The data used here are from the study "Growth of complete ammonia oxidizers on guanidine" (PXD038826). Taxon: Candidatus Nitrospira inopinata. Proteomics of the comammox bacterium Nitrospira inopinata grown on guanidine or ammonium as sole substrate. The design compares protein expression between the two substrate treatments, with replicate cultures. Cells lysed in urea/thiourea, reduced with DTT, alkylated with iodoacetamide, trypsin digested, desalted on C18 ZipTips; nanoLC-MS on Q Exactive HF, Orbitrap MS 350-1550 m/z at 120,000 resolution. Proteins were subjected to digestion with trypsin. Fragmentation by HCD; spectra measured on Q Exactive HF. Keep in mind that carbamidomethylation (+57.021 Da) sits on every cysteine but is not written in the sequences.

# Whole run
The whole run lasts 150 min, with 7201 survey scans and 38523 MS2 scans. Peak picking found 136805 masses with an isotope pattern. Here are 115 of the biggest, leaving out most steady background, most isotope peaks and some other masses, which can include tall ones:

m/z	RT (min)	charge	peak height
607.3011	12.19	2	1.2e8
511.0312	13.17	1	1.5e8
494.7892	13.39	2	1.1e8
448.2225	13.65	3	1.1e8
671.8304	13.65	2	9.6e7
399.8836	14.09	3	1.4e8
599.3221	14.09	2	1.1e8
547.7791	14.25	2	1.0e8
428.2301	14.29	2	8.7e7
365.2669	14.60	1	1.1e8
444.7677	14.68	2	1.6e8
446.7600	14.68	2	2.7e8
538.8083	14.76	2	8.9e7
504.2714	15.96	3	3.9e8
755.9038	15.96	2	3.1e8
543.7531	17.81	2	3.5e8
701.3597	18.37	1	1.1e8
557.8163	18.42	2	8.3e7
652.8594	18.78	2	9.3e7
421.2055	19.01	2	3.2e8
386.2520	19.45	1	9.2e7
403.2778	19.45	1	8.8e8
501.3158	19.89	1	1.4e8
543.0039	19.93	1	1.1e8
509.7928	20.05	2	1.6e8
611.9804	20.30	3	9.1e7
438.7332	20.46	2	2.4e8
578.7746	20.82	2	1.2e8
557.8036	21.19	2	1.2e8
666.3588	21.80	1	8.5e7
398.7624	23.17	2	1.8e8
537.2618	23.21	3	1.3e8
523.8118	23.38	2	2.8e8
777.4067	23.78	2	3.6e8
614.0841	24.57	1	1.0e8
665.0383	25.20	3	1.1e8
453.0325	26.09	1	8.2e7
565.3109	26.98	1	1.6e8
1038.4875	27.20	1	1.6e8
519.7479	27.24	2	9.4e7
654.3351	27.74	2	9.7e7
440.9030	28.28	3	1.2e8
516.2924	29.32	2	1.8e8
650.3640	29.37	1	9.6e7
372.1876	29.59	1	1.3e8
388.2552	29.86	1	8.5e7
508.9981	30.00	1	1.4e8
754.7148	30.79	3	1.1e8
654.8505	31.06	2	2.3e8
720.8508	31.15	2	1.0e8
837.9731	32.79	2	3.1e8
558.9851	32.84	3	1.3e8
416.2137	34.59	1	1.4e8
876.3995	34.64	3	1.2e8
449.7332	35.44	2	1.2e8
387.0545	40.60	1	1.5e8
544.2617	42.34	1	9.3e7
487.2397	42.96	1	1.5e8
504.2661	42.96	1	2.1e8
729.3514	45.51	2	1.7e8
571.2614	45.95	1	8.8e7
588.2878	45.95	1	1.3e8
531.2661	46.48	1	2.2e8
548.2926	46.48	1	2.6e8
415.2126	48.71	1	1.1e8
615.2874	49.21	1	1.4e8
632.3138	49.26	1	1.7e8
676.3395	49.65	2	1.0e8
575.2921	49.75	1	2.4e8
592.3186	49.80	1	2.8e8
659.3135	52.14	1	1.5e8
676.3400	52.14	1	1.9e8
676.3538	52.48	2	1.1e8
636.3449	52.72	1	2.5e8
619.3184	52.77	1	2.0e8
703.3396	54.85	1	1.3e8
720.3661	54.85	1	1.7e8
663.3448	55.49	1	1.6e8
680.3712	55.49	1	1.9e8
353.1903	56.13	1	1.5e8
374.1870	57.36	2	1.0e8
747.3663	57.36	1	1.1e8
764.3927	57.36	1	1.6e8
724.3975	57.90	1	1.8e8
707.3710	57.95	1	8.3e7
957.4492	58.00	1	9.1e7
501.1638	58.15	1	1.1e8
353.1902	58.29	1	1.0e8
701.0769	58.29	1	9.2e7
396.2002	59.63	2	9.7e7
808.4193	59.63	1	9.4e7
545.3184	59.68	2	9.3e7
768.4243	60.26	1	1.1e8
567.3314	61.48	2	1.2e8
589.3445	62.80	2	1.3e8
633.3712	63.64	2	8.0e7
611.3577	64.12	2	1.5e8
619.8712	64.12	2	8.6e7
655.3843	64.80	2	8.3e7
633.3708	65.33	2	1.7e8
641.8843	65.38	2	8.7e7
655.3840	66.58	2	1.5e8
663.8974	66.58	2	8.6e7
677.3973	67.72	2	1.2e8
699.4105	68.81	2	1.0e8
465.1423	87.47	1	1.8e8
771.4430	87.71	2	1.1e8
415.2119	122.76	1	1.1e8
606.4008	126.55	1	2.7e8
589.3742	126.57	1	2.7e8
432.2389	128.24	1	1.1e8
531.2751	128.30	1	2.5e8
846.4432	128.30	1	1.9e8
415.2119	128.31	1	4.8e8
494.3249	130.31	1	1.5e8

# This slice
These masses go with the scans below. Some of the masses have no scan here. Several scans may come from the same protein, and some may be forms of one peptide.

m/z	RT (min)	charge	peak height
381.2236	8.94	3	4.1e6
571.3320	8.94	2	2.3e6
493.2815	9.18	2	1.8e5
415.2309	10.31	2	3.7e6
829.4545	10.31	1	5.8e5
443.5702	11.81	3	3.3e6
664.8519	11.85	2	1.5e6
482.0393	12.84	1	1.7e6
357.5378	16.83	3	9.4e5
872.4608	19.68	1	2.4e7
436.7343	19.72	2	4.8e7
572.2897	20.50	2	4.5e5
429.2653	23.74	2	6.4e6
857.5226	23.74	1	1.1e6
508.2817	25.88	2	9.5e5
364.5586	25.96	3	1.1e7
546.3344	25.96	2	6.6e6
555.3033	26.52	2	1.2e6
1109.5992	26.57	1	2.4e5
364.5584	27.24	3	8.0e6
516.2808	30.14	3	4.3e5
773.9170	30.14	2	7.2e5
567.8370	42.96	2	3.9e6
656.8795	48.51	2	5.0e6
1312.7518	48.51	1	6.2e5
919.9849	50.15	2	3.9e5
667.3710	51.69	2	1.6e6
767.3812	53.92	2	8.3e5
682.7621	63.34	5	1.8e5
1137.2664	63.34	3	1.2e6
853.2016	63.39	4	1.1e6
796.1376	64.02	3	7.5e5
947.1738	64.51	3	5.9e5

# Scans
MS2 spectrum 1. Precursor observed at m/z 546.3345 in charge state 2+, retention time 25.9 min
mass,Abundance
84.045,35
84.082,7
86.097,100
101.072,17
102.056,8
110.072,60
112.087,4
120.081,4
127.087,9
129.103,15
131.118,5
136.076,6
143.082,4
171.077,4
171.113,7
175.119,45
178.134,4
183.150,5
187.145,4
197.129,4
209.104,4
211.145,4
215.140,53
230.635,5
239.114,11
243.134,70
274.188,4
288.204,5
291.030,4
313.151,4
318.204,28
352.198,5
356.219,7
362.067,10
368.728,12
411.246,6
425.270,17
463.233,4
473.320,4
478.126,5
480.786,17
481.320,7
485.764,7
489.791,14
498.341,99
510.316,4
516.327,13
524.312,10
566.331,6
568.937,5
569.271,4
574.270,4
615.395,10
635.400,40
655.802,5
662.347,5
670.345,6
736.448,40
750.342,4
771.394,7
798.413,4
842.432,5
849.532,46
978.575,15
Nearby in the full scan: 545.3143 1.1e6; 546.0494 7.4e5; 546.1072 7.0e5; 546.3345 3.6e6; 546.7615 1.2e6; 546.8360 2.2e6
First choice: IELTHPLIR
ID confidence: toss-up
Lower-ranked matches: IELTHPLLR, toss-up
From: Putative Outer membrane efflux protein (NITINOP_0490, A0A0S4KQM6, Candidatus Nitrospira)
Annotated peaks under the best match: 84.045 immonium E-H2O | 86.097 immonium L/I | 102.056 immonium E | 110.072 immonium H | 112.087 immonium R-NH3 | 175.119 y1 | 183.150 int PL-CO | 211.145 int PL | 215.140 a2 | 239.114 int TH | 243.134 b2 | 288.204 y2 | 318.204 y5^2 | 352.198 int LTH | 356.219 b3 | 368.728 y6^2 | 425.270 y7^2 | 480.786 y8-H2O^2 | 489.791 y8^2 | 498.341 y4 | 635.400 y5 | 736.448 y6 | 849.532 y7 | 978.575 y8

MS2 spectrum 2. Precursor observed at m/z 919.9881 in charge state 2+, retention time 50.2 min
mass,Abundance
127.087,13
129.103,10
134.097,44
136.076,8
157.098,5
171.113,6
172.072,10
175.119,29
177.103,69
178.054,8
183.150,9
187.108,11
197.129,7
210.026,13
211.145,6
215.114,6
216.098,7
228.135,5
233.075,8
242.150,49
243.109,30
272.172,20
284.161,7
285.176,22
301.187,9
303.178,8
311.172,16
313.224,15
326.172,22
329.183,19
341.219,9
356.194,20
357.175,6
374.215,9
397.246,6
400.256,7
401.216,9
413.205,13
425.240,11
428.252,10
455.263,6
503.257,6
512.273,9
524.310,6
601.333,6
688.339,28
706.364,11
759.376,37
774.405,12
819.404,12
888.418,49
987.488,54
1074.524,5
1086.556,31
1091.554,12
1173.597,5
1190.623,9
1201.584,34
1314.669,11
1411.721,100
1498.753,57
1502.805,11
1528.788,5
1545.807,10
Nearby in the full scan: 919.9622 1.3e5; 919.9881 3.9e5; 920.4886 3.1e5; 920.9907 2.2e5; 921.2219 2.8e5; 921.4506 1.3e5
First choice: AGLVSPLDVVEAGQEAQR
ID confidence: near certain
From: Putative Outer membrane efflux protein (NITINOP_0490, A0A0S4KQM6, Candidatus Nitrospira)
Annotated peaks: 171.113 int GL | 175.119 y1 | 183.150 int PL-CO | 187.108 int VS | 211.145 int PL | 242.150 b3 | 284.161 int VSP | 303.178 y2 | 313.224 a4 | 326.172 int PLD | 341.219 b4 | 357.175 int VEAG | 374.215 y3 | 397.246 int LVSP | 400.256 a5 | 413.205 int SPLD | 425.240 int PLDV | 428.252 b5 | 503.257 y4 | 524.310 int PLDVV | 688.339 y6 | 706.364 y13^2 | 759.376 y7 | 888.418 y8 | 987.488 y9 | 1086.556 y10 | 1201.584 y11 | 1314.669 y12 | 1411.721 y13 | 1498.753 y14

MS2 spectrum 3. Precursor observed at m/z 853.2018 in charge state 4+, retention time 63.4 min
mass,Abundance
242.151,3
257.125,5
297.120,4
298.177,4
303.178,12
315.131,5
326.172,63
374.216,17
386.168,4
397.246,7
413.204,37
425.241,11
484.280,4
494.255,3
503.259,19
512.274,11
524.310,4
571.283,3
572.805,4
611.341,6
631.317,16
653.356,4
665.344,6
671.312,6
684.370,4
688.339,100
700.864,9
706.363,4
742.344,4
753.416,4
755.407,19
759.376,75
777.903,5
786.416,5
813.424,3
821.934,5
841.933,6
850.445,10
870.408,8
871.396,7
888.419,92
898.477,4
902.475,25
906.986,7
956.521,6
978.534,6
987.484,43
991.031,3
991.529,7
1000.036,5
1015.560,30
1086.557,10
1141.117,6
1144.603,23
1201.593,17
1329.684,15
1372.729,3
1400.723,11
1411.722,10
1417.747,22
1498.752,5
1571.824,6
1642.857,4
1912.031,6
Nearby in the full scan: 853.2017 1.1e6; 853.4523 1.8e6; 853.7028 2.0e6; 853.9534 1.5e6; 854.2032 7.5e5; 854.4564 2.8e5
Against scan 2, this peptide measures about 1570.82 Da heavier. Shared peaks include that scan's y7, y8, y9, y10, y11, y13, y13^2 and y14. Shifted by that mass: that scan's b4 to 1912.031 (b18 here).
First choice: VAEDRLAFIEGQAK[Carbamyl]AGLVSPLDVVEAGQEAQR
ID confidence: very likely
From: Putative Outer membrane efflux protein (NITINOP_0490, A0A0S4KQM6, Candidatus Nitrospira)
Annotated peaks: 242.151 int AGL | 257.125 int GQA | 297.120 int EGQ-H2O | 298.177 int SPL | 303.178 y2 | 315.131 int EGQ | 326.172 int PLD | 374.216 y3 | 386.168 int EGQA | 397.246 int LVSP | 413.204 int SPLD | 425.241 int PLDV | 503.259 y4 | 524.310 int PLDVV | 571.283 b5 | 572.805 b10^2 | 631.317 y5 | 653.356 int PLDVVE | 665.344 b12^2 | 671.312 y6-NH3 | 684.370 b6 | 688.339 y6 | 700.864 b13^2 | 706.363 y13^2 | 742.344 y7-NH3 | 755.407 b7 | 759.376 y7 | 777.903 b14-NH3^2 | 786.416 b14^2 | 813.424 b15-NH3^2 | 821.934 b15^2 | 841.933 b16-NH3^2 | 850.445 b16^2 | 870.408 y8-H2O | 871.396 y8-NH3 | 888.419 y8 | 898.477 b17-NH3^2 | 902.475 b8 | 906.986 b17^2 | 956.521 b18^2 | 987.484 y9 | 991.031 b19-H2O^2 | 991.529 b19-NH3^2 | 1000.036 b19^2 | 1015.560 b9 | 1086.557 y10 | 1144.603 b10 | 1201.593 y11 | 1329.684 b12 | 1372.729 a13 | 1400.723 b13 | 1411.722 y13 | 1498.752 y14 | 1571.824 b14 | 1642.857 b15 | 1912.031 b18

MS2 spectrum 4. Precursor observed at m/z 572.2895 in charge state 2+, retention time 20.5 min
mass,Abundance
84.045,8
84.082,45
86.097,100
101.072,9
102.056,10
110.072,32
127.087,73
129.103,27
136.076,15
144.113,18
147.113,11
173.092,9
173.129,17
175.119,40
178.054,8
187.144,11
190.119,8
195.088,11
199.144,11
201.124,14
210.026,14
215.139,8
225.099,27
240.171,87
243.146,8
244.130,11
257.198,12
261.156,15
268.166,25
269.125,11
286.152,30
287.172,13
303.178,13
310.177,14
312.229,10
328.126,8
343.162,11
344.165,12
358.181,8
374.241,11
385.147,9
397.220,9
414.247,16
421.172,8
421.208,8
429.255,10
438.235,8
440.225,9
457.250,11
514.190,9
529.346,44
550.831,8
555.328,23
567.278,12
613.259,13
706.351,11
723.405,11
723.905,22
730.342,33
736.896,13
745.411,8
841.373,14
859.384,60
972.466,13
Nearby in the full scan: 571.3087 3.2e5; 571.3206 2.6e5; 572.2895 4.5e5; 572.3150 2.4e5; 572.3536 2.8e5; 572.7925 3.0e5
First choice: K[Carbamyl]LEYEQYK
ID confidence: very likely
From: Putative Outer membrane efflux protein (NITINOP_0490, A0A0S4KQM6, Candidatus Nitrospira)
Annotated peaks: 84.045 immonium E-H2O | 84.082 immonium K-NH3 | 86.097 immonium L/I | 101.072 immonium Q | 102.056 immonium E | 129.103 y1-H2O | 136.076 immonium Y | 144.113 a1 | 147.113 y1 | 257.198 a2 | 268.166 b2-NH3 | 310.177 y2 | 421.172 int YEQ | 421.208 y3-NH3 | 438.235 y3 | 567.278 y4 | 730.342 y5 | 841.373 y6-H2O | 859.384 y6 | 972.466 y7

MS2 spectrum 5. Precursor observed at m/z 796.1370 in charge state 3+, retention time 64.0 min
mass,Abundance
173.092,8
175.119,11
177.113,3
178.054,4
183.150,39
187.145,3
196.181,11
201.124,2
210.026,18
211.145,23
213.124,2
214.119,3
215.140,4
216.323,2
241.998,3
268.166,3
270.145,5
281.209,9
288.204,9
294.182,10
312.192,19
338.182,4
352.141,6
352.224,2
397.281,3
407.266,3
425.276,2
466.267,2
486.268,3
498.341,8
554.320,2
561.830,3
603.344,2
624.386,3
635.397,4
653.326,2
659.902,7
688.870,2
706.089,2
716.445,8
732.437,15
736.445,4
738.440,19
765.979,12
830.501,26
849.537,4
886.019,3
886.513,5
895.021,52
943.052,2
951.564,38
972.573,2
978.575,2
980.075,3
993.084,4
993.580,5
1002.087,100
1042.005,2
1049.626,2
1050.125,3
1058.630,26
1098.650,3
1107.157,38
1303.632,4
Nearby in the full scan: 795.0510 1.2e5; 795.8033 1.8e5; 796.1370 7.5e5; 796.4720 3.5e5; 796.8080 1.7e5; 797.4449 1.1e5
First choice: TAPLTIEEVLARIELTHPLIR with an M+1 precursor
ID confidence: likely
Lower-ranked matches: TAPLTIEEVLARIELTHPLLR with an M+1 precursor, long shot
From: Putative Outer membrane efflux protein (NITINOP_0490, A0A0S4KQM6, Candidatus Nitrospira)
Annotated peaks under the best match: 173.092 b2 | 175.119 y1 | 183.150 int PL-CO | 187.145 int LT-CO | 211.145 int PL | 215.140 int LT | 270.145 b3 | 288.204 y2 | 294.182 int PLT-H2O | 312.192 int PLT | 425.276 int PLTI | 466.267 b5-H2O | 498.341 y4 | 554.320 int PLTIE | 624.386 y10^2 | 635.397 y5 | 659.902 y11^2 | 706.089 y18^3 | 716.445 y12^2 | 736.445 y6 | 738.440 y19^3 | 765.979 y13^2 | 830.501 y14^2 | 849.537 y7 | 886.019 y15-H2O^2 | 886.513 y15-NH3^2 | 895.021 y15^2 | 943.052 y16-NH3^2 | 951.564 y16^2 | 978.575 y8 | 993.084 y17-H2O^2 | 993.580 y17-NH3^2 | 1002.087 y17^2 | 1049.626 y18-H2O^2 | 1050.125 y18-NH3^2 | 1058.630 y18^2 | 1098.650 y19-NH3^2 | 1107.157 y19^2

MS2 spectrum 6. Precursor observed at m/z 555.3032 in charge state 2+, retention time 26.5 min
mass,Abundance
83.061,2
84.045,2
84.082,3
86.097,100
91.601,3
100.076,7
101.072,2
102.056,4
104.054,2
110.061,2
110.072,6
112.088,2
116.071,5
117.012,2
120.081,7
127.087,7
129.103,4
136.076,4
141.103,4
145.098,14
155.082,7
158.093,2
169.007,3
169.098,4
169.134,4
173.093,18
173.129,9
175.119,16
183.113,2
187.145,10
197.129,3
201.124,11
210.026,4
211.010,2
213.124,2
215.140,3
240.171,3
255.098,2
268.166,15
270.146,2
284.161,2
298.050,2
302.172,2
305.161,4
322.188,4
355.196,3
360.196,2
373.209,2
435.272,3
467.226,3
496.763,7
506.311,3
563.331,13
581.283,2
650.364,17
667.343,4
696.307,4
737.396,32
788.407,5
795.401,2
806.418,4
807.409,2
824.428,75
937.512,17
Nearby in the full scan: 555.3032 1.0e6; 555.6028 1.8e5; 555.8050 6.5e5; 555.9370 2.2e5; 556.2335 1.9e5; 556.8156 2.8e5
First choice: ATISSSGAIFR
ID confidence: near certain
From: Putative Outer membrane efflux protein (NITINOP_0490, A0A0S4KQM6, Candidatus Nitrospira)
Annotated peaks: 86.097 immonium L/I | 112.088 immonium R-NH3 | 120.081 immonium F | 145.098 a2 | 155.082 b2-H2O | 158.093 y1-NH3 | 173.093 b2 | 173.129 int IS-CO | 175.119 y1 | 183.113 int IS-H2O | 187.145 int TI-CO | 197.129 int TI-H2O | 201.124 int IS | 215.140 int TI | 268.166 b3-H2O | 284.161 int TIS-H2O | 302.172 int TIS | 305.161 y2-NH3 | 322.188 y2 | 355.196 b4-H2O | 360.196 y7-H2O^2 | 373.209 b4 | 435.272 y3 | 506.311 y4 | 563.331 y5 | 650.364 y6 | 737.396 y7 | 806.418 y8-H2O | 807.409 y8-NH3 | 824.428 y8 | 937.512 y9

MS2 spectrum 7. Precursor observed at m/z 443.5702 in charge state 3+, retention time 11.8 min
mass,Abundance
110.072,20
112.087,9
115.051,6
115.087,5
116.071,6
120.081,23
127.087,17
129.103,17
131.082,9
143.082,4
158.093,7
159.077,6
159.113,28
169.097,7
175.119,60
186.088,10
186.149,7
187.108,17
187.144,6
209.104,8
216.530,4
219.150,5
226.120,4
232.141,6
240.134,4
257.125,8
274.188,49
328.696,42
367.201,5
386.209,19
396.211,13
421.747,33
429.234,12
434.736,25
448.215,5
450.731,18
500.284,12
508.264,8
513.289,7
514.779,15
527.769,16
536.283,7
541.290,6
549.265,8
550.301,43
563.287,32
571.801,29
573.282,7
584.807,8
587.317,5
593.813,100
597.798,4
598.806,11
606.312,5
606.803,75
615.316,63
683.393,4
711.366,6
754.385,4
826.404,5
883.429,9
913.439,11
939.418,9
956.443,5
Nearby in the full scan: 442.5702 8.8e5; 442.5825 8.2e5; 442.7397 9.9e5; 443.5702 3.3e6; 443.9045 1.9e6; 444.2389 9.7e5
First choice: VSAK[Carbamyl]EDRPEVR
ID confidence: very likely
From: Putative Outer membrane efflux protein (NITINOP_0490, A0A0S4KQM6, Candidatus Nitrospira)
Annotated peaks: 112.087 immonium R-NH3 | 131.082 int SA-CO | 158.093 y1-NH3 | 159.077 int SA | 159.113 a2 | 169.097 b2-H2O | 175.119 y1 | 187.108 b2 | 240.134 b3-H2O | 274.188 y2 | 328.696 y5^2 | 386.209 y6^2 | 450.731 y7^2 | 500.284 y4 | 527.769 y8-NH3^2 | 536.283 y8^2 | 563.287 y9-NH3^2 | 571.801 y9^2 | 606.312 y10-H2O^2 | 606.803 y10-NH3^2 | 615.316 y10^2 | 754.385 y6-NH3 | 883.429 y7-NH3

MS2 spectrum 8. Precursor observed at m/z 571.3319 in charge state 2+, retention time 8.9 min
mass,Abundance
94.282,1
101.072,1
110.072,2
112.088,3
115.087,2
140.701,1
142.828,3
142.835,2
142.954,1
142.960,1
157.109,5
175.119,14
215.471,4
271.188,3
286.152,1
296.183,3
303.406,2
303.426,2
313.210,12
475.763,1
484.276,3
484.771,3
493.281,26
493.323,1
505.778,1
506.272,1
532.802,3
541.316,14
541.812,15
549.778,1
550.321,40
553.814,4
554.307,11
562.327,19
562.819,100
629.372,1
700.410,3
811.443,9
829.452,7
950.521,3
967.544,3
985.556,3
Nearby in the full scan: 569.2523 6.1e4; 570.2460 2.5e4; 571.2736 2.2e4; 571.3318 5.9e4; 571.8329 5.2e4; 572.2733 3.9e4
First choice: RREAAIAAQR
ID confidence: near certain
From: Putative Outer membrane efflux protein (NITINOP_0490, A0A0S4KQM6, Candidatus Nitrospira)
Annotated peaks: 101.072 immonium Q | 112.088 immonium R-NH3 | 157.109 y1-H2O | 175.119 y1 | 286.152 y2-NH3 | 296.183 b2-NH3 | 313.210 b2 | 475.763 b9-NH3^2 | 484.276 b9^2 | 484.771 y9-NH3^2 | 493.281 y9^2 | 562.327 parent-H2O^2 | 562.819 parent-NH3^2 | 629.372 y6 | 700.410 y7 | 811.443 y8-H2O | 829.452 y8 | 950.521 b9-NH3 | 967.544 b9 | 985.556 y9

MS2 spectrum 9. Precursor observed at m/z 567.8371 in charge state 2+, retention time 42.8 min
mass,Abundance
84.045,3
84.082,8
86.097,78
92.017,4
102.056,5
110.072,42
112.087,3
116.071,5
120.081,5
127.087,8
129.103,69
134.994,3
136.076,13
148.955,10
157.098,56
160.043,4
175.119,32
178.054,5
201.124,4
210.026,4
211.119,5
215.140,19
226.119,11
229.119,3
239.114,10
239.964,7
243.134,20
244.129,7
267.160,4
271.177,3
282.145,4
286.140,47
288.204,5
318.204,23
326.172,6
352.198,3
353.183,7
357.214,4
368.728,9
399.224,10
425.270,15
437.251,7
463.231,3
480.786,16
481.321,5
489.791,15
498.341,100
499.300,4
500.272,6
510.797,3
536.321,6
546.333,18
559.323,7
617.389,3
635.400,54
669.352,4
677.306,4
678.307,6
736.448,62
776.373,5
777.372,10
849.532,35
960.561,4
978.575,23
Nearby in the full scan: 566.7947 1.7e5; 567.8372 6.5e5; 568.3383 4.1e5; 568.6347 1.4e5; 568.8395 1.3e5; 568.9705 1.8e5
First choice: [Carbamyl]-IELTHPLIR
ID confidence: toss-up
Lower-ranked matches: [Carbamyl]-IELTHPLLR, long shot
From: Putative Outer membrane efflux protein (NITINOP_0490, A0A0S4KQM6, Candidatus Nitrospira)
Annotated peaks under the best match: 84.045 immonium E-H2O | 86.097 immonium L/I | 102.056 immonium E | 110.072 immonium H | 112.087 immonium R-NH3 | 129.103 a1 | 157.098 b1 | 175.119 y1 | 211.119 int TH-CO | 215.140 int LT | 239.114 int TH | 243.134 int EL | 271.177 y2-NH3 | 286.140 b2 | 288.204 y2 | 318.204 y5^2 | 352.198 int LTH | 368.728 y6^2 | 399.224 b3 | 425.270 y7^2 | 489.791 y8^2 | 498.341 y4 | 500.272 b4 | 559.323 parent-NH3^2 | 635.400 y5 | 736.448 y6 | 849.532 y7 | 960.561 b8 | 978.575 y8

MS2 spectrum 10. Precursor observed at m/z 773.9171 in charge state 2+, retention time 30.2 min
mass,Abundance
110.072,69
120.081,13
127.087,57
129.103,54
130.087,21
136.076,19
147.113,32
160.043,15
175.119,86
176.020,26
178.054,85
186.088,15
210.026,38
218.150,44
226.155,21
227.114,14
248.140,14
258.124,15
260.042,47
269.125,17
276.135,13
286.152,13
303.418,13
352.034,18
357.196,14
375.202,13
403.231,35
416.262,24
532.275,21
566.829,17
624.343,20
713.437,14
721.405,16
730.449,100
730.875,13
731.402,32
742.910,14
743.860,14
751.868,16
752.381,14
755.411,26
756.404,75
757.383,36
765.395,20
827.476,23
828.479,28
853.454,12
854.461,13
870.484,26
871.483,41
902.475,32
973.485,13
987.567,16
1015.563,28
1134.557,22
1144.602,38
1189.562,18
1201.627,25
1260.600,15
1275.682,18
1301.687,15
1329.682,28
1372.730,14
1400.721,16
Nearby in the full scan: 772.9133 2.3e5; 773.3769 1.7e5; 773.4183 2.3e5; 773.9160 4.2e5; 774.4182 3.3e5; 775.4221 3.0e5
Against scan 3, the neutral mass is about 1862.96 Da lighter. Shared peaks include scan 3's b7, b8, b9, b10, b12 and b13.
First choice: VAEDRLAFIEGQAK
ID confidence: near certain
From: Putative Outer membrane efflux protein (NITINOP_0490, A0A0S4KQM6, Candidatus Nitrospira)
Annotated peaks: 120.081 immonium F | 129.103 y1-H2O | 130.087 y1-NH3 | 147.113 y1 | 218.150 y2 | 403.231 y4 | 532.275 y5 | 566.829 y10^2 | 624.343 y11^2 | 755.411 b7 | 902.475 b8 | 987.567 a9 | 1015.563 b9 | 1144.602 b10 | 1201.627 b11 | 1301.687 a12 | 1329.682 b12 | 1372.730 a13 | 1400.721 b13

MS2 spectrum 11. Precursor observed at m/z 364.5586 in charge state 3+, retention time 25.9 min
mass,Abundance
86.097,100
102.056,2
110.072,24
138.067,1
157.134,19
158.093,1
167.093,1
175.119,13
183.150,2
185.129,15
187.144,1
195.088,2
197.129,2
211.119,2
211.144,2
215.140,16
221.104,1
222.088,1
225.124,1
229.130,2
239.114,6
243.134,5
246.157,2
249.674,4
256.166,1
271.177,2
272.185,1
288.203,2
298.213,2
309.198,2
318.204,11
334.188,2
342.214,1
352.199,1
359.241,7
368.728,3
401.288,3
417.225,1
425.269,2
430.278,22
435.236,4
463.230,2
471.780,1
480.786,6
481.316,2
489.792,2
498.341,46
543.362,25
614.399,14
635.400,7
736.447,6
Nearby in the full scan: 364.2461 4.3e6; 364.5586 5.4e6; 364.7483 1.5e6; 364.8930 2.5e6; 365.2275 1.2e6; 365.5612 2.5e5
First choice: IELTHPLIR
ID confidence: toss-up
Lower-ranked matches: IELTHPLLR, toss-up
From: Putative Outer membrane efflux protein (NITINOP_0490, A0A0S4KQM6, Candidatus Nitrospira)
Annotated peaks under the best match: 86.097 immonium L/I | 102.056 immonium E | 110.072 immonium H | 158.093 y1-NH3 | 175.119 y1 | 183.150 int PL-CO | 211.119 int TH-CO | 211.144 int PL | 215.140 a2 | 221.104 int TH-H2O | 225.124 b2-H2O | 239.114 int TH | 243.134 b2 | 249.674 y4^2 | 271.177 y2-NH3 | 288.203 y2 | 318.204 y5^2 | 334.188 int LTH-H2O | 352.199 int LTH | 368.728 y6^2 | 401.288 y3 | 425.269 y7^2 | 480.786 y8-H2O^2 | 481.316 y4-NH3 | 489.792 y8^2 | 498.341 y4 | 635.400 y5 | 736.447 y6
Probably co-isolated: LAIALAR, 2+, precursor 364.25. Ions: 185.129 b2 | 246.157 y2 | 298.213 b3 | 359.241 y3 | 430.278 y4 | 543.362 y5 | 614.399 y6

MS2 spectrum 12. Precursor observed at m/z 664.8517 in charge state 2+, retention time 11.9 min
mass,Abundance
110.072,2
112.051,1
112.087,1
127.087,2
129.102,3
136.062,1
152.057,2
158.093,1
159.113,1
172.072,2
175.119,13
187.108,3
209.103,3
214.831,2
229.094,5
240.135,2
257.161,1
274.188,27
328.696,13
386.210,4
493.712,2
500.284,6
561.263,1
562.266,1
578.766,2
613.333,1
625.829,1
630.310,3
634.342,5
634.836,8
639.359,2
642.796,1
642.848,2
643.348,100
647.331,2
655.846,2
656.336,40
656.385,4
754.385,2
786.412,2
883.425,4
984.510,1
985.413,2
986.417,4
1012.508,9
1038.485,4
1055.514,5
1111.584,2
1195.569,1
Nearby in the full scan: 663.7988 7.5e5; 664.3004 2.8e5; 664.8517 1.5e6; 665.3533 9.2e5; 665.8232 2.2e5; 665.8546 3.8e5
The same neutral mass as scan 7, at another charge and at about the same time. The peaks in common include scan 7's b2, y1, y2, y4, y5^2 and y6^2.
First choice: VSAK[Carbamyl]EDRPEVR
ID confidence: likely
Lower-ranked matches: [Carbamyl]-VSAKEDRPEVR, long shot
From: Putative Outer membrane efflux protein (NITINOP_0490, A0A0S4KQM6, Candidatus Nitrospira)
Annotated peaks under the best match: 112.087 immonium R-NH3 | 158.093 y1-NH3 | 159.113 a2 | 175.119 y1 | 187.108 b2 | 240.135 b3-H2O | 257.161 y2-NH3 | 274.188 y2 | 328.696 y5^2 | 386.210 y6^2 | 500.284 y4 | 639.359 y5-NH3 | 655.846 parent-H2O^2 | 656.336 parent-NH3^2 | 656.385 y5 | 754.385 y6-NH3 | 883.425 y7-NH3 | 1038.485 b9-NH3 | 1055.514 b9

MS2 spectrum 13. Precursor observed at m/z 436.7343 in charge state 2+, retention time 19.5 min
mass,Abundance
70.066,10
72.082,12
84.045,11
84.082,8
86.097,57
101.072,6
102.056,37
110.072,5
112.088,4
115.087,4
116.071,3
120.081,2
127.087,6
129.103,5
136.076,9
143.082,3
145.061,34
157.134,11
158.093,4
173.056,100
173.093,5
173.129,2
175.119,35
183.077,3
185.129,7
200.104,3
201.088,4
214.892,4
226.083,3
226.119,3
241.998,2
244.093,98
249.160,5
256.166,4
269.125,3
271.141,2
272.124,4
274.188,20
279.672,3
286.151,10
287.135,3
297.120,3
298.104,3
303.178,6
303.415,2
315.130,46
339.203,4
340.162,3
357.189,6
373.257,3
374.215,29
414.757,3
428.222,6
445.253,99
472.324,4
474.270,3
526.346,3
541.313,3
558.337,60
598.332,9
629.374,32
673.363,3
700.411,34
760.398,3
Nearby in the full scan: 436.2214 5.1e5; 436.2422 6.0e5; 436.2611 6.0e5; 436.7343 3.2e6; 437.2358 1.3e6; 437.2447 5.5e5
Compared with scan 8, the neutral mass is about 269.20 Da lighter. Recurring here: scan 8's y1, y6 and y7.
First choice: [Carbamyl]-EAAIAAQR
ID confidence: very likely
From: Putative Outer membrane efflux protein (NITINOP_0490, A0A0S4KQM6, Candidatus Nitrospira)
Annotated peaks: 84.045 immonium E-H2O | 86.097 immonium L/I | 101.072 immonium Q | 102.056 immonium E | 112.088 immonium R-NH3 | 115.087 int AA-CO | 143.082 int AA | 145.061 a1 | 157.134 int AI-CO | 158.093 y1-NH3 | 173.056 b1 | 175.119 y1 | 185.129 int AI | 200.104 int AQ | 226.083 b2-H2O | 244.093 b2 | 256.166 int AAI | 271.141 int AAQ | 279.672 y5^2 | 286.151 y2-NH3 | 287.135 a3 | 297.120 b3-H2O | 303.178 y2 | 315.130 b3 | 357.189 y3-NH3 | 374.215 y3 | 445.253 y4 | 541.313 y5-NH3 | 558.337 y5 | 629.374 y6 | 700.411 y7

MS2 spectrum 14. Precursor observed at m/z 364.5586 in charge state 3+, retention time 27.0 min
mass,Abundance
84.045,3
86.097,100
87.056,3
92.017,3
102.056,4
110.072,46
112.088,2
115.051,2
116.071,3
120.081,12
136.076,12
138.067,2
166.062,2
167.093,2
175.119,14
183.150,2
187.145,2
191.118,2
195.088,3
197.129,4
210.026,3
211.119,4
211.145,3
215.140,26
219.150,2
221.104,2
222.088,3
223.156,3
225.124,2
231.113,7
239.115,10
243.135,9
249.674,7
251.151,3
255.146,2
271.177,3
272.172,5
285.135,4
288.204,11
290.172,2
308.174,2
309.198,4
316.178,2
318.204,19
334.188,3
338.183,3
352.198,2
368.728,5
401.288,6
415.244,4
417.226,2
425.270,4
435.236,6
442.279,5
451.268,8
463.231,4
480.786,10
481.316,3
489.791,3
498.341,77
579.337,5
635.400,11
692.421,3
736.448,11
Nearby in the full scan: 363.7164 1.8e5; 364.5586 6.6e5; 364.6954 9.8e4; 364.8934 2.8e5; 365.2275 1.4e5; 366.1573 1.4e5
First choice: IELTHPLIR
ID confidence: toss-up
Lower-ranked matches: IELTHPLLR, toss-up
From: Putative Outer membrane efflux protein (NITINOP_0490, A0A0S4KQM6, Candidatus Nitrospira)
Annotated peaks under the best match: 84.045 immonium E-H2O | 86.097 immonium L/I | 102.056 immonium E | 110.072 immonium H | 112.088 immonium R-NH3 | 175.119 y1 | 183.150 int PL-CO | 211.119 int TH-CO | 211.145 int PL | 215.140 a2 | 221.104 int TH-H2O | 225.124 b2-H2O | 239.115 int TH | 243.135 b2 | 249.674 y4^2 | 271.177 y2-NH3 | 288.204 y2 | 318.204 y5^2 | 334.188 int LTH-H2O | 352.198 int LTH | 368.728 y6^2 | 401.288 y3 | 425.270 y7^2 | 480.786 y8-H2O^2 | 481.316 y4-NH3 | 489.791 y8^2 | 498.341 y4 | 635.400 y5 | 736.448 y6

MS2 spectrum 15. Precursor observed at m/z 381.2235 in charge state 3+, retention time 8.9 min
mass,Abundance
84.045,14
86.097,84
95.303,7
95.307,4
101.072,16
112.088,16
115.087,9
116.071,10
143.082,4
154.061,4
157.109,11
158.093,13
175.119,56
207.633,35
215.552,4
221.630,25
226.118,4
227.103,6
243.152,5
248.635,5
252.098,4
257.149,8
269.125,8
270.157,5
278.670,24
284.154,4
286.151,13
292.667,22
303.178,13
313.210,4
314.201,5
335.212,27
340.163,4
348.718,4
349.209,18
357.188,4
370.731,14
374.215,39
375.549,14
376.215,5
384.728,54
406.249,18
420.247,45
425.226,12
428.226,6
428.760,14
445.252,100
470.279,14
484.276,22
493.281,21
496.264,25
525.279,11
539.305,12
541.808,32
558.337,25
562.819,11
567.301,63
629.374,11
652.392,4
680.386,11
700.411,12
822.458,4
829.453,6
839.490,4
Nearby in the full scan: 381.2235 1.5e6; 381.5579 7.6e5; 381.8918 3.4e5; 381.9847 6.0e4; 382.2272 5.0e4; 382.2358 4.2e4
The same neutral mass as scan 8, at another charge and at about the same time. The peaks in common include scan 8's b2, b9^2, y1, y6, y7, y8 and y9^2.
First choice: RREAAIAAQR
ID confidence: near certain
From: Putative Outer membrane efflux protein (NITINOP_0490, A0A0S4KQM6, Candidatus Nitrospira)
Annotated peaks: 84.045 immonium E-H2O | 86.097 immonium L/I | 101.072 immonium Q | 112.088 immonium R-NH3 | 115.087 int AA-CO | 143.082 int AA | 157.109 b2^2 | 158.093 y1-NH3 | 175.119 y1 | 221.630 b3^2 | 248.635 b4-NH3^2 | 257.149 b4^2 | 284.154 b5-NH3^2 | 286.151 y2-NH3 | 292.667 b5^2 | 303.178 y2 | 313.210 b2 | 349.209 b6^2 | 357.188 y3-NH3 | 374.215 y3 | 375.549 parent-NH3^3 | 376.215 b7-NH3^2 | 384.728 b7^2 | 420.247 b8^2 | 425.226 b3-NH3 | 428.226 y4-NH3 | 445.252 y4 | 484.276 b9^2 | 493.281 y9^2 | 496.264 b4-NH3 | 558.337 y5 | 567.301 b5-NH3 | 629.374 y6 | 680.386 b6-NH3 | 700.411 y7 | 822.458 b8-NH3 | 829.453 y8 | 839.490 b8

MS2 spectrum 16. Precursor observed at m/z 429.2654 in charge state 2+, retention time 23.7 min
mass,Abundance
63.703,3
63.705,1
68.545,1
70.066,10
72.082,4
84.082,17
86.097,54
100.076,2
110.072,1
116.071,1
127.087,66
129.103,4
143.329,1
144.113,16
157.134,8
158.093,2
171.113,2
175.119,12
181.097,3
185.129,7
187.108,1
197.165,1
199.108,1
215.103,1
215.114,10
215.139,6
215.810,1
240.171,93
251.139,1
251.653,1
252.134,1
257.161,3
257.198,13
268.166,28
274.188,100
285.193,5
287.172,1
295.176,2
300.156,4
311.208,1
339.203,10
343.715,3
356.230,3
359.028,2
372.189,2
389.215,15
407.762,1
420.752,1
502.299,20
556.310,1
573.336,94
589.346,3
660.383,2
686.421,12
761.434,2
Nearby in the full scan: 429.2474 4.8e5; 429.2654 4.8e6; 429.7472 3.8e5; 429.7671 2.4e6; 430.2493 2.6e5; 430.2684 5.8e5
First choice: K[Carbamyl]LAIDVR
ID confidence: very likely
From: Putative Outer membrane efflux protein (NITINOP_0490, A0A0S4KQM6, Candidatus Nitrospira)
Annotated peaks: 72.082 immonium V | 86.097 immonium L/I | 144.113 a1 | 157.134 int LA-CO | 158.093 y1-NH3 | 175.119 y1 | 185.129 int LA | 187.108 int DV-CO | 215.103 int DV | 251.653 y4^2 | 257.161 y2-NH3 | 257.198 a2 | 268.166 b2-NH3 | 274.188 y2 | 285.193 b2 | 287.172 y5^2 | 300.156 int AID | 339.203 b3-NH3 | 343.715 y6^2 | 356.230 b3 | 372.189 y3-NH3 | 389.215 y3 | 420.752 parent-NH3^2 | 502.299 y4 | 556.310 y5-NH3 | 573.336 y5 | 686.421 y6

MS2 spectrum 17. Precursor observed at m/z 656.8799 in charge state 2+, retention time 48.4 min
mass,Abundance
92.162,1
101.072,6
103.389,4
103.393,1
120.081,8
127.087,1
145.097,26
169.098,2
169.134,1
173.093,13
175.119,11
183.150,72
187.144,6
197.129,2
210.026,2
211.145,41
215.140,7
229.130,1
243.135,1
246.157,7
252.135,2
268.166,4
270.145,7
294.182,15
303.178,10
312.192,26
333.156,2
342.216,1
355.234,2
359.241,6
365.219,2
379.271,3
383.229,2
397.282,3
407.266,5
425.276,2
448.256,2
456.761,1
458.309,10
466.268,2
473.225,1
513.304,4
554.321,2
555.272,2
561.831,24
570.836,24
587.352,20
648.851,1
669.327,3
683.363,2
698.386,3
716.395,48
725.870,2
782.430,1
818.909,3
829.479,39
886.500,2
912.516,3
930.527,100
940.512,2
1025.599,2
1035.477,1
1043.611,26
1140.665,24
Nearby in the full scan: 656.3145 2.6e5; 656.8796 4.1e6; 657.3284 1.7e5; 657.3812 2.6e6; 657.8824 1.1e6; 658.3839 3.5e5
First choice: TAPLTIEEVLAR
ID confidence: near certain
From: Putative Outer membrane efflux protein (NITINOP_0490, A0A0S4KQM6, Candidatus Nitrospira)
Annotated peaks: 145.097 a2 | 169.098 int AP | 173.093 b2 | 175.119 y1 | 183.150 int PL-CO | 187.144 int LT-CO | 197.129 int LT-H2O | 211.145 int PL | 215.140 int LT | 229.130 y2-NH3 | 243.135 int IE | 246.157 y2 | 252.135 b3-H2O | 270.145 b3 | 294.182 int PLT-H2O | 312.192 int PLT | 342.216 y3-NH3 | 355.234 a4 | 359.241 y3 | 365.219 b4-H2O | 383.229 b4 | 425.276 int PLTI | 456.761 y8-H2O^2 | 458.309 y4 | 466.268 b5-H2O | 473.225 int TIEE | 513.304 y9-H2O^2 | 554.321 int PLTIE | 561.831 y10-H2O^2 | 570.836 y10^2 | 587.352 y5 | 683.363 int PLTIEE | 698.386 y6-H2O | 716.395 y6 | 829.479 y7 | 912.516 y8-H2O | 930.527 y8 | 1025.599 y9-H2O | 1043.611 y9 | 1140.665 y10

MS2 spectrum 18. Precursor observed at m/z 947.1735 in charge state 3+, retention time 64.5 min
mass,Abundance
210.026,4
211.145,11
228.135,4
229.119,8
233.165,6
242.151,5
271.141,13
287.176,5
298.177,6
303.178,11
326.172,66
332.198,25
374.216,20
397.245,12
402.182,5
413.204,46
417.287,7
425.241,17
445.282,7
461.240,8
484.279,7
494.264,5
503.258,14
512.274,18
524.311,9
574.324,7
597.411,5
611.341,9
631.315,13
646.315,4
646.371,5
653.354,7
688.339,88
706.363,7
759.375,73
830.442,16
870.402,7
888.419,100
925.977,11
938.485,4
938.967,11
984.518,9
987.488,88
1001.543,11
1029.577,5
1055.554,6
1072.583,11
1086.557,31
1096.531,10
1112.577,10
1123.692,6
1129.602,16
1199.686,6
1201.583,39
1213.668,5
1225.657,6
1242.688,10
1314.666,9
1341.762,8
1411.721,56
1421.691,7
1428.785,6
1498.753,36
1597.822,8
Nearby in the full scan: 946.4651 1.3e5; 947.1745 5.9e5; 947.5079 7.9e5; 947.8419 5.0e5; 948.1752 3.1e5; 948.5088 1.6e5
Against scan 3, the neutral mass is about 570.28 Da lighter. The peaks in common include scan 3's y7, y8, y9, y10, y11, y13, y13^2 and y14. Shifted by that mass: that scan's b8 to 332.198 (b3 here), b9 to 445.282 (b4 here), b10 to 574.324 (b5 here), b13 to 830.442 (b8 here), b14 to 1001.543 (b9 here).
First choice: LAFIEGQAK[Carbamyl]AGLVSPLDVVEAGQEAQR
ID confidence: very likely
From: Putative Outer membrane efflux protein (NITINOP_0490, A0A0S4KQM6, Candidatus Nitrospira)
Annotated peaks: 211.145 int PL | 229.119 int LD | 242.151 int AGL | 298.177 int SPL | 303.178 y2 | 326.172 int PLD | 332.198 b3 | 374.216 y3 | 397.245 int LVSP | 413.204 int SPLD | 417.287 a4 | 425.241 int PLDV | 445.282 b4 | 461.240 int AFIE | 503.258 y4 | 524.311 int PLDVV | 574.324 b5 | 631.315 y5 | 653.354 int PLDVVE | 688.339 y6 | 706.363 y13^2 | 759.375 y7 | 830.442 b8 | 870.402 y8-H2O | 888.419 y8 | 984.518 b9-NH3 | 987.488 y9 | 1001.543 b9 | 1055.554 b10-NH3 | 1072.583 b10 | 1086.557 y10 | 1112.577 b11-NH3 | 1129.602 b11 | 1201.583 y11 | 1225.657 b12-NH3 | 1242.688 b12 | 1314.666 y12 | 1341.762 b13 | 1411.721 y13 | 1428.785 b14 | 1498.753 y14 | 1597.822 y15

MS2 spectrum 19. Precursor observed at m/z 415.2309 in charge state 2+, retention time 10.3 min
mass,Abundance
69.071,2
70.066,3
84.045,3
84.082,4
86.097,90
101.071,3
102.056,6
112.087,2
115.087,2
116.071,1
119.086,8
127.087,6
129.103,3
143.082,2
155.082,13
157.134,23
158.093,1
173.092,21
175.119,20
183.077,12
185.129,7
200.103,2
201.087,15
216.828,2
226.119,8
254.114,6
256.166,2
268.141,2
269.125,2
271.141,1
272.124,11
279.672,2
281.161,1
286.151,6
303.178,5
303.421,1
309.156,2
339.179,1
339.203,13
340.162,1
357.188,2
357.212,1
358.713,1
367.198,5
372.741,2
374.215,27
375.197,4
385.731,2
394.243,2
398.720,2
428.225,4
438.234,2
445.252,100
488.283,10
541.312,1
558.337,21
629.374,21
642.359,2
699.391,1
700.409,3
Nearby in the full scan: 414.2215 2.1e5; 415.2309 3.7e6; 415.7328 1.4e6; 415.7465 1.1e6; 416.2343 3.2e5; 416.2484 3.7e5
Relative to scan 13, the neutral mass is about 43.01 Da lighter. Recurring here: scan 13's y1, y2, y3, y4, y5, y5^2, y6 and y7. Moved by the same mass: that scan's b2 to 201.087, b3 to 272.124.
First choice: EAAIAAQR
ID confidence: near certain
From: Putative Outer membrane efflux protein (NITINOP_0490, A0A0S4KQM6, Candidatus Nitrospira)
Annotated peaks: 84.045 immonium E-H2O | 86.097 immonium L/I | 101.071 immonium Q | 102.056 a1 | 112.087 immonium R-NH3 | 115.087 int AA-CO | 143.082 int AA | 157.134 int AI-CO | 158.093 y1-NH3 | 173.092 a2 | 175.119 y1 | 183.077 b2-H2O | 185.129 int AI | 200.103 int AQ | 201.087 b2 | 254.114 b3-H2O | 256.166 int AAI | 271.141 int AAQ | 272.124 b3 | 279.672 y5^2 | 286.151 y2-NH3 | 303.178 y2 | 357.188 y3-NH3 | 367.198 b4-H2O | 374.215 y3 | 428.225 y4-NH3 | 438.234 b5-H2O | 445.252 y4 | 541.312 y5-NH3 | 558.337 y5 | 629.374 y6 | 700.409 y7

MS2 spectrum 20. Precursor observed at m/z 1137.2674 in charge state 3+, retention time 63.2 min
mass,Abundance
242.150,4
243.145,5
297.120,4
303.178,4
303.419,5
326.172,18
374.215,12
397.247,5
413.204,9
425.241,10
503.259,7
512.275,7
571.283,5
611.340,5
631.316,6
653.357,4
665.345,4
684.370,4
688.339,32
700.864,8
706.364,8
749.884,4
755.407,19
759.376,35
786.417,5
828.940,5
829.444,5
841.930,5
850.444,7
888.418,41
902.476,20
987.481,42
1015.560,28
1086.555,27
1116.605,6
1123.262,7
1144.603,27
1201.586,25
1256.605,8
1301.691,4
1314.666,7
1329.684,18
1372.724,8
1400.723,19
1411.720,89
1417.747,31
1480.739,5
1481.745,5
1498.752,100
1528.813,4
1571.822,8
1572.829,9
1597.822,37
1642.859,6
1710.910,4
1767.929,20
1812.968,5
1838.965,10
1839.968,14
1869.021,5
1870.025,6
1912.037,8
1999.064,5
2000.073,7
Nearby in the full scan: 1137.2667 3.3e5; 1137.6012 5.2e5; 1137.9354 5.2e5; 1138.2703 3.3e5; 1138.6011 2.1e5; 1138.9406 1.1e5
The same neutral mass as scan 3, in a different charge state and at about the same time. Recurring here: that scan's y7, y8, y9, y10, y11, y13, y13^2 and y14.
First choice: VAEDRLAFIEGQAK[Carbamyl]AGLVSPLDVVEAGQEAQR
ID confidence: very likely
From: Putative Outer membrane efflux protein (NITINOP_0490, A0A0S4KQM6, Candidatus Nitrospira)
Annotated peaks: 242.150 int AGL | 243.145 int AK[Carbamyl] | 303.178 y2 | 326.172 int PLD | 374.215 y3 | 397.247 int LVSP | 413.204 int SPLD | 425.241 int PLDV | 503.259 y4 | 571.283 b5 | 631.316 y5 | 653.357 int PLDVVE | 665.345 b12^2 | 684.370 b6 | 688.339 y6 | 700.864 b13^2 | 706.364 y13^2 | 749.884 y14^2 | 755.407 b7 | 759.376 y7 | 786.417 b14^2 | 841.930 b16-NH3^2 | 850.444 b16^2 | 888.418 y8 | 902.476 b8 | 987.481 y9 | 1015.560 b9 | 1086.555 y10 | 1116.605 a10 | 1144.603 b10 | 1201.586 y11 | 1301.691 a12 | 1314.666 y12 | 1329.684 b12 | 1372.724 a13 | 1400.723 b13 | 1411.720 y13 | 1480.739 y14-H2O | 1481.745 y14-H2O isotope | 1498.752 y14 | 1571.822 b14 | 1572.829 b14 isotope | 1597.822 y15 | 1642.859 b15 | 1710.910 y16 | 1767.929 y17 | 1812.968 b17 | 1838.965 y18 | 1839.968 y18 isotope | 1912.037 b18 | 1999.064 b19 | 2000.073 b19 isotope

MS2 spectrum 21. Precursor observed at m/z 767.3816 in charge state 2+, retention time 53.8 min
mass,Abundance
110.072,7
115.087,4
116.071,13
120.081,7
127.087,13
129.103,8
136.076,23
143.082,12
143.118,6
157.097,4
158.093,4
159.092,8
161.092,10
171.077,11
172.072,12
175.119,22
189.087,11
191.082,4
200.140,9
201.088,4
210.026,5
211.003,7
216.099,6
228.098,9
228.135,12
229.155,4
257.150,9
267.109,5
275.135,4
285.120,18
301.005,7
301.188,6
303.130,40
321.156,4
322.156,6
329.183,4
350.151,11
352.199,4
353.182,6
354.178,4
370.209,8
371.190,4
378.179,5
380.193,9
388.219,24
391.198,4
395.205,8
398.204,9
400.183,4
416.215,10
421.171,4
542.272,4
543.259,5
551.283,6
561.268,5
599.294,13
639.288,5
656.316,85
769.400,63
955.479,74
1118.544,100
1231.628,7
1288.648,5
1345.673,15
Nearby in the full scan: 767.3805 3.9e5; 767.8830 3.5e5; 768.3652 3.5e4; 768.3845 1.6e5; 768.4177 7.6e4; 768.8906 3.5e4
First choice: STGGIYWIGGFGYR
ID confidence: near certain
From: Putative Outer membrane efflux protein (NITINOP_0490, A0A0S4KQM6, Candidatus Nitrospira)
Annotated peaks: 120.081 immonium F | 136.076 immonium Y | 158.093 y1-NH3 | 159.092 immonium W | 161.092 a2 | 171.077 b2-H2O | 175.119 y1 | 189.087 b2 | 216.099 int TGG | 228.098 b3-H2O | 228.135 int GGI | 275.135 a4 | 285.120 b4-H2O | 303.130 b4 | 321.156 y2-NH3 | 322.156 int YW-CO | 329.183 int TGGI | 350.151 int YW | 378.179 y3-NH3 | 388.219 a5 | 391.198 int GGIY | 395.205 y3 | 398.204 b5-H2O | 416.215 b5 | 542.272 y4 | 561.268 b6-H2O | 599.294 y5 | 639.288 y6-NH3 | 656.316 y6 | 769.400 y7 | 955.479 y8 | 1118.544 y9 | 1231.628 y10 | 1288.648 y11 | 1345.673 y12

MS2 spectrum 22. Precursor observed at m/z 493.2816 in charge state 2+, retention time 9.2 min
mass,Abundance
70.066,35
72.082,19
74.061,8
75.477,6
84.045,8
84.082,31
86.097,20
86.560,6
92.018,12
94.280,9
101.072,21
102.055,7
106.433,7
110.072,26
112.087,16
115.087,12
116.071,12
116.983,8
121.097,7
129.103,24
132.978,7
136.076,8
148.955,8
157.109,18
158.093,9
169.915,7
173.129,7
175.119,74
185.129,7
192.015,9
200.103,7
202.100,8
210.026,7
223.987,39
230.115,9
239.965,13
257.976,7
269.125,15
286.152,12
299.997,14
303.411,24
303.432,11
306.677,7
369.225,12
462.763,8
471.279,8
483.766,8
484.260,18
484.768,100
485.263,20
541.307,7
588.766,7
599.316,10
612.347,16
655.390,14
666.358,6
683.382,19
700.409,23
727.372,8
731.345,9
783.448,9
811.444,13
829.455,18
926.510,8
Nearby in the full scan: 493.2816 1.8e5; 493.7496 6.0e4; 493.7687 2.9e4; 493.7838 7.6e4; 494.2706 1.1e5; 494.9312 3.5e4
Relative to scan 15, the neutral mass is about 156.10 Da lighter. The peaks in common include that scan's y1, y7 and y8. Shifted by that mass, divided by the ion's charge: scan 15's b7^2 to 306.677 (b6^2 here), b8 to 683.382 (b7 here).
First choice: REAAIAAQR
ID confidence: near certain
From: Putative Outer membrane efflux protein (NITINOP_0490, A0A0S4KQM6, Candidatus Nitrospira)
Annotated peaks: 84.045 immonium E-H2O | 86.097 immonium L/I | 101.072 immonium Q | 102.055 immonium E | 112.087 immonium R-NH3 | 157.109 y1-H2O | 158.093 y1-NH3 | 175.119 y1 | 269.125 b2-NH3 | 286.152 b2 | 306.677 b6^2 | 484.768 parent-NH3^2 | 541.307 b5 | 612.347 b6 | 655.390 a7 | 666.358 b7-NH3 | 683.382 b7 | 700.409 y7 | 783.448 a8 | 811.444 b8 | 829.455 y8

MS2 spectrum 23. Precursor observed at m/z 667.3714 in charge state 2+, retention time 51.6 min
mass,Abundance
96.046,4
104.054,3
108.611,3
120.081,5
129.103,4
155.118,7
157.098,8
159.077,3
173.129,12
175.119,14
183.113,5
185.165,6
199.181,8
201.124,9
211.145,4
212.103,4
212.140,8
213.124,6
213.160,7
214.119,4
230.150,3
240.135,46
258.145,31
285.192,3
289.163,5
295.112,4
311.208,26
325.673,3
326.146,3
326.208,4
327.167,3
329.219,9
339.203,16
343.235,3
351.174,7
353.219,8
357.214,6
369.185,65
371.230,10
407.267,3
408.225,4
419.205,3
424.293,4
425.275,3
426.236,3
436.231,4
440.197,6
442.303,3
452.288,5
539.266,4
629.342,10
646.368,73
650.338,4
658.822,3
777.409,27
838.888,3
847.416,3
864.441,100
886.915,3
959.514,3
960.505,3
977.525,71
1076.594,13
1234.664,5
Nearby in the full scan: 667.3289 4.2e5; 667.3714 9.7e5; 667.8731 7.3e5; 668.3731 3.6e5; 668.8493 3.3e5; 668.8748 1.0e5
First choice: VGTVLSMPLFNR
ID confidence: near certain
From: Putative Outer membrane efflux protein (NITINOP_0490, A0A0S4KQM6, Candidatus Nitrospira)
Annotated peaks: 104.054 immonium M | 120.081 immonium F | 129.103 a2 | 157.098 b2 | 159.077 int GT | 173.129 int TV-CO | 175.119 y1 | 183.113 int TV-H2O | 185.165 int VL-CO | 201.124 int TV | 211.145 int PL | 213.160 int VL | 230.150 a3 | 240.135 b3-H2O | 258.145 b3 | 289.163 y2 | 329.219 a4 | 339.203 b4-H2O | 357.214 b4 | 371.230 int GTVL | 419.205 y3-NH3 | 436.231 y3 | 452.288 b5-H2O | 629.342 y5-NH3 | 646.368 y5 | 777.409 y6 | 847.416 y7-NH3 | 864.441 y7 | 959.514 y8-H2O | 960.505 y8-NH3 | 977.525 y8 | 1076.594 y9 | 1234.664 y11

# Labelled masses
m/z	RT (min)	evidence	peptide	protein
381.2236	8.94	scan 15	RREAAIAAQR	Putative Outer membrane efflux protein (A0A0S4KQM6)
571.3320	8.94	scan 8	RREAAIAAQR	Putative Outer membrane efflux protein (A0A0S4KQM6)
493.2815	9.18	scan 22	REAAIAAQR	Putative Outer membrane efflux protein (A0A0S4KQM6)
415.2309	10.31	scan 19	EAAIAAQR	Putative Outer membrane efflux protein (A0A0S4KQM6)
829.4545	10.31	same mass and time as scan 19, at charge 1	EAAIAAQR	Putative Outer membrane efflux protein (A0A0S4KQM6)
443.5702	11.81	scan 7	VSAK[Carbamyl]EDRPEVR	Putative Outer membrane efflux protein (A0A0S4KQM6)
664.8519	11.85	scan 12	VSAK[Carbamyl]EDRPEVR (site uncertain)	Putative Outer membrane efflux protein (A0A0S4KQM6)
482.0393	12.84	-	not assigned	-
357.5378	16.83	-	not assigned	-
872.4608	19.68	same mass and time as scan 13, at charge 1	[Carbamyl]-EAAIAAQR	Putative Outer membrane efflux protein (A0A0S4KQM6)
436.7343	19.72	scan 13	[Carbamyl]-EAAIAAQR	Putative Outer membrane efflux protein (A0A0S4KQM6)
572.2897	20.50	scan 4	K[Carbamyl]LEYEQYK	Putative Outer membrane efflux protein (A0A0S4KQM6)
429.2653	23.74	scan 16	K[Carbamyl]LAIDVR	Putative Outer membrane efflux protein (A0A0S4KQM6)
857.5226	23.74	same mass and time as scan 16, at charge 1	K[Carbamyl]LAIDVR	Putative Outer membrane efflux protein (A0A0S4KQM6)
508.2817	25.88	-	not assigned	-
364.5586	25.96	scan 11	IELTHPLIR (I or L uncertain)	Putative Outer membrane efflux protein (A0A0S4KQM6)
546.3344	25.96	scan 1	IELTHPLIR (I or L uncertain)	Putative Outer membrane efflux protein (A0A0S4KQM6)
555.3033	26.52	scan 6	ATISSSGAIFR	Putative Outer membrane efflux protein (A0A0S4KQM6)
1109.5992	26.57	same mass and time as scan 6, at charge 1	ATISSSGAIFR	Putative Outer membrane efflux protein (A0A0S4KQM6)
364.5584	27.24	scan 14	IELTHPLIR (I or L uncertain)	Putative Outer membrane efflux protein (A0A0S4KQM6)
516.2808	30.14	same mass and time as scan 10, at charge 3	VAEDRLAFIEGQAK	Putative Outer membrane efflux protein (A0A0S4KQM6)
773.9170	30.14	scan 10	VAEDRLAFIEGQAK	Putative Outer membrane efflux protein (A0A0S4KQM6)
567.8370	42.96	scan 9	[Carbamyl]-IELTHPLIR (I or L uncertain)	Putative Outer membrane efflux protein (A0A0S4KQM6)
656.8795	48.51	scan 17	TAPLTIEEVLAR	Putative Outer membrane efflux protein (A0A0S4KQM6)
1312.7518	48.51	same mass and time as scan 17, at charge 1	TAPLTIEEVLAR	Putative Outer membrane efflux protein (A0A0S4KQM6)
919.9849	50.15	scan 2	AGLVSPLDVVEAGQEAQR	Putative Outer membrane efflux protein (A0A0S4KQM6)
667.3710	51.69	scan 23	VGTVLSMPLFNR	Putative Outer membrane efflux protein (A0A0S4KQM6)
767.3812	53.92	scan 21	STGGIYWIGGFGYR	Putative Outer membrane efflux protein (A0A0S4KQM6)
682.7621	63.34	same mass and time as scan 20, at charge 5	VAEDRLAFIEGQAK[Carbamyl]AGLVSPLDVVEAGQEAQR	Putative Outer membrane efflux protein (A0A0S4KQM6)
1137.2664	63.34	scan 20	VAEDRLAFIEGQAK[Carbamyl]AGLVSPLDVVEAGQEAQR	Putative Outer membrane efflux protein (A0A0S4KQM6)
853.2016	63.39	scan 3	VAEDRLAFIEGQAK[Carbamyl]AGLVSPLDVVEAGQEAQR	Putative Outer membrane efflux protein (A0A0S4KQM6)
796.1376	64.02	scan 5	TAPLTIEEVLARIELTHPLIR with an M+1 precursor (I or L uncertain)	Putative Outer membrane efflux protein (A0A0S4KQM6)
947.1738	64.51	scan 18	LAFIEGQAK[Carbamyl]AGLVSPLDVVEAGQEAQR	Putative Outer membrane efflux protein (A0A0S4KQM6)

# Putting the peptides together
- Scans 1, 2, 3, 4, 5, 6, 7, 8, 9, 10, 11, 12, 13, 14, 15, 16, 17, 18, 19, 20, 21, 22 and 23: 16 peptides of Putative Outer membrane efflux protein (NITINOP_0490, A0A0S4KQM6, Candidatus Nitrospira). These scans cover residues 37-57, 136-146, 237-286, 325-342 and 366-391 of its 532 residues.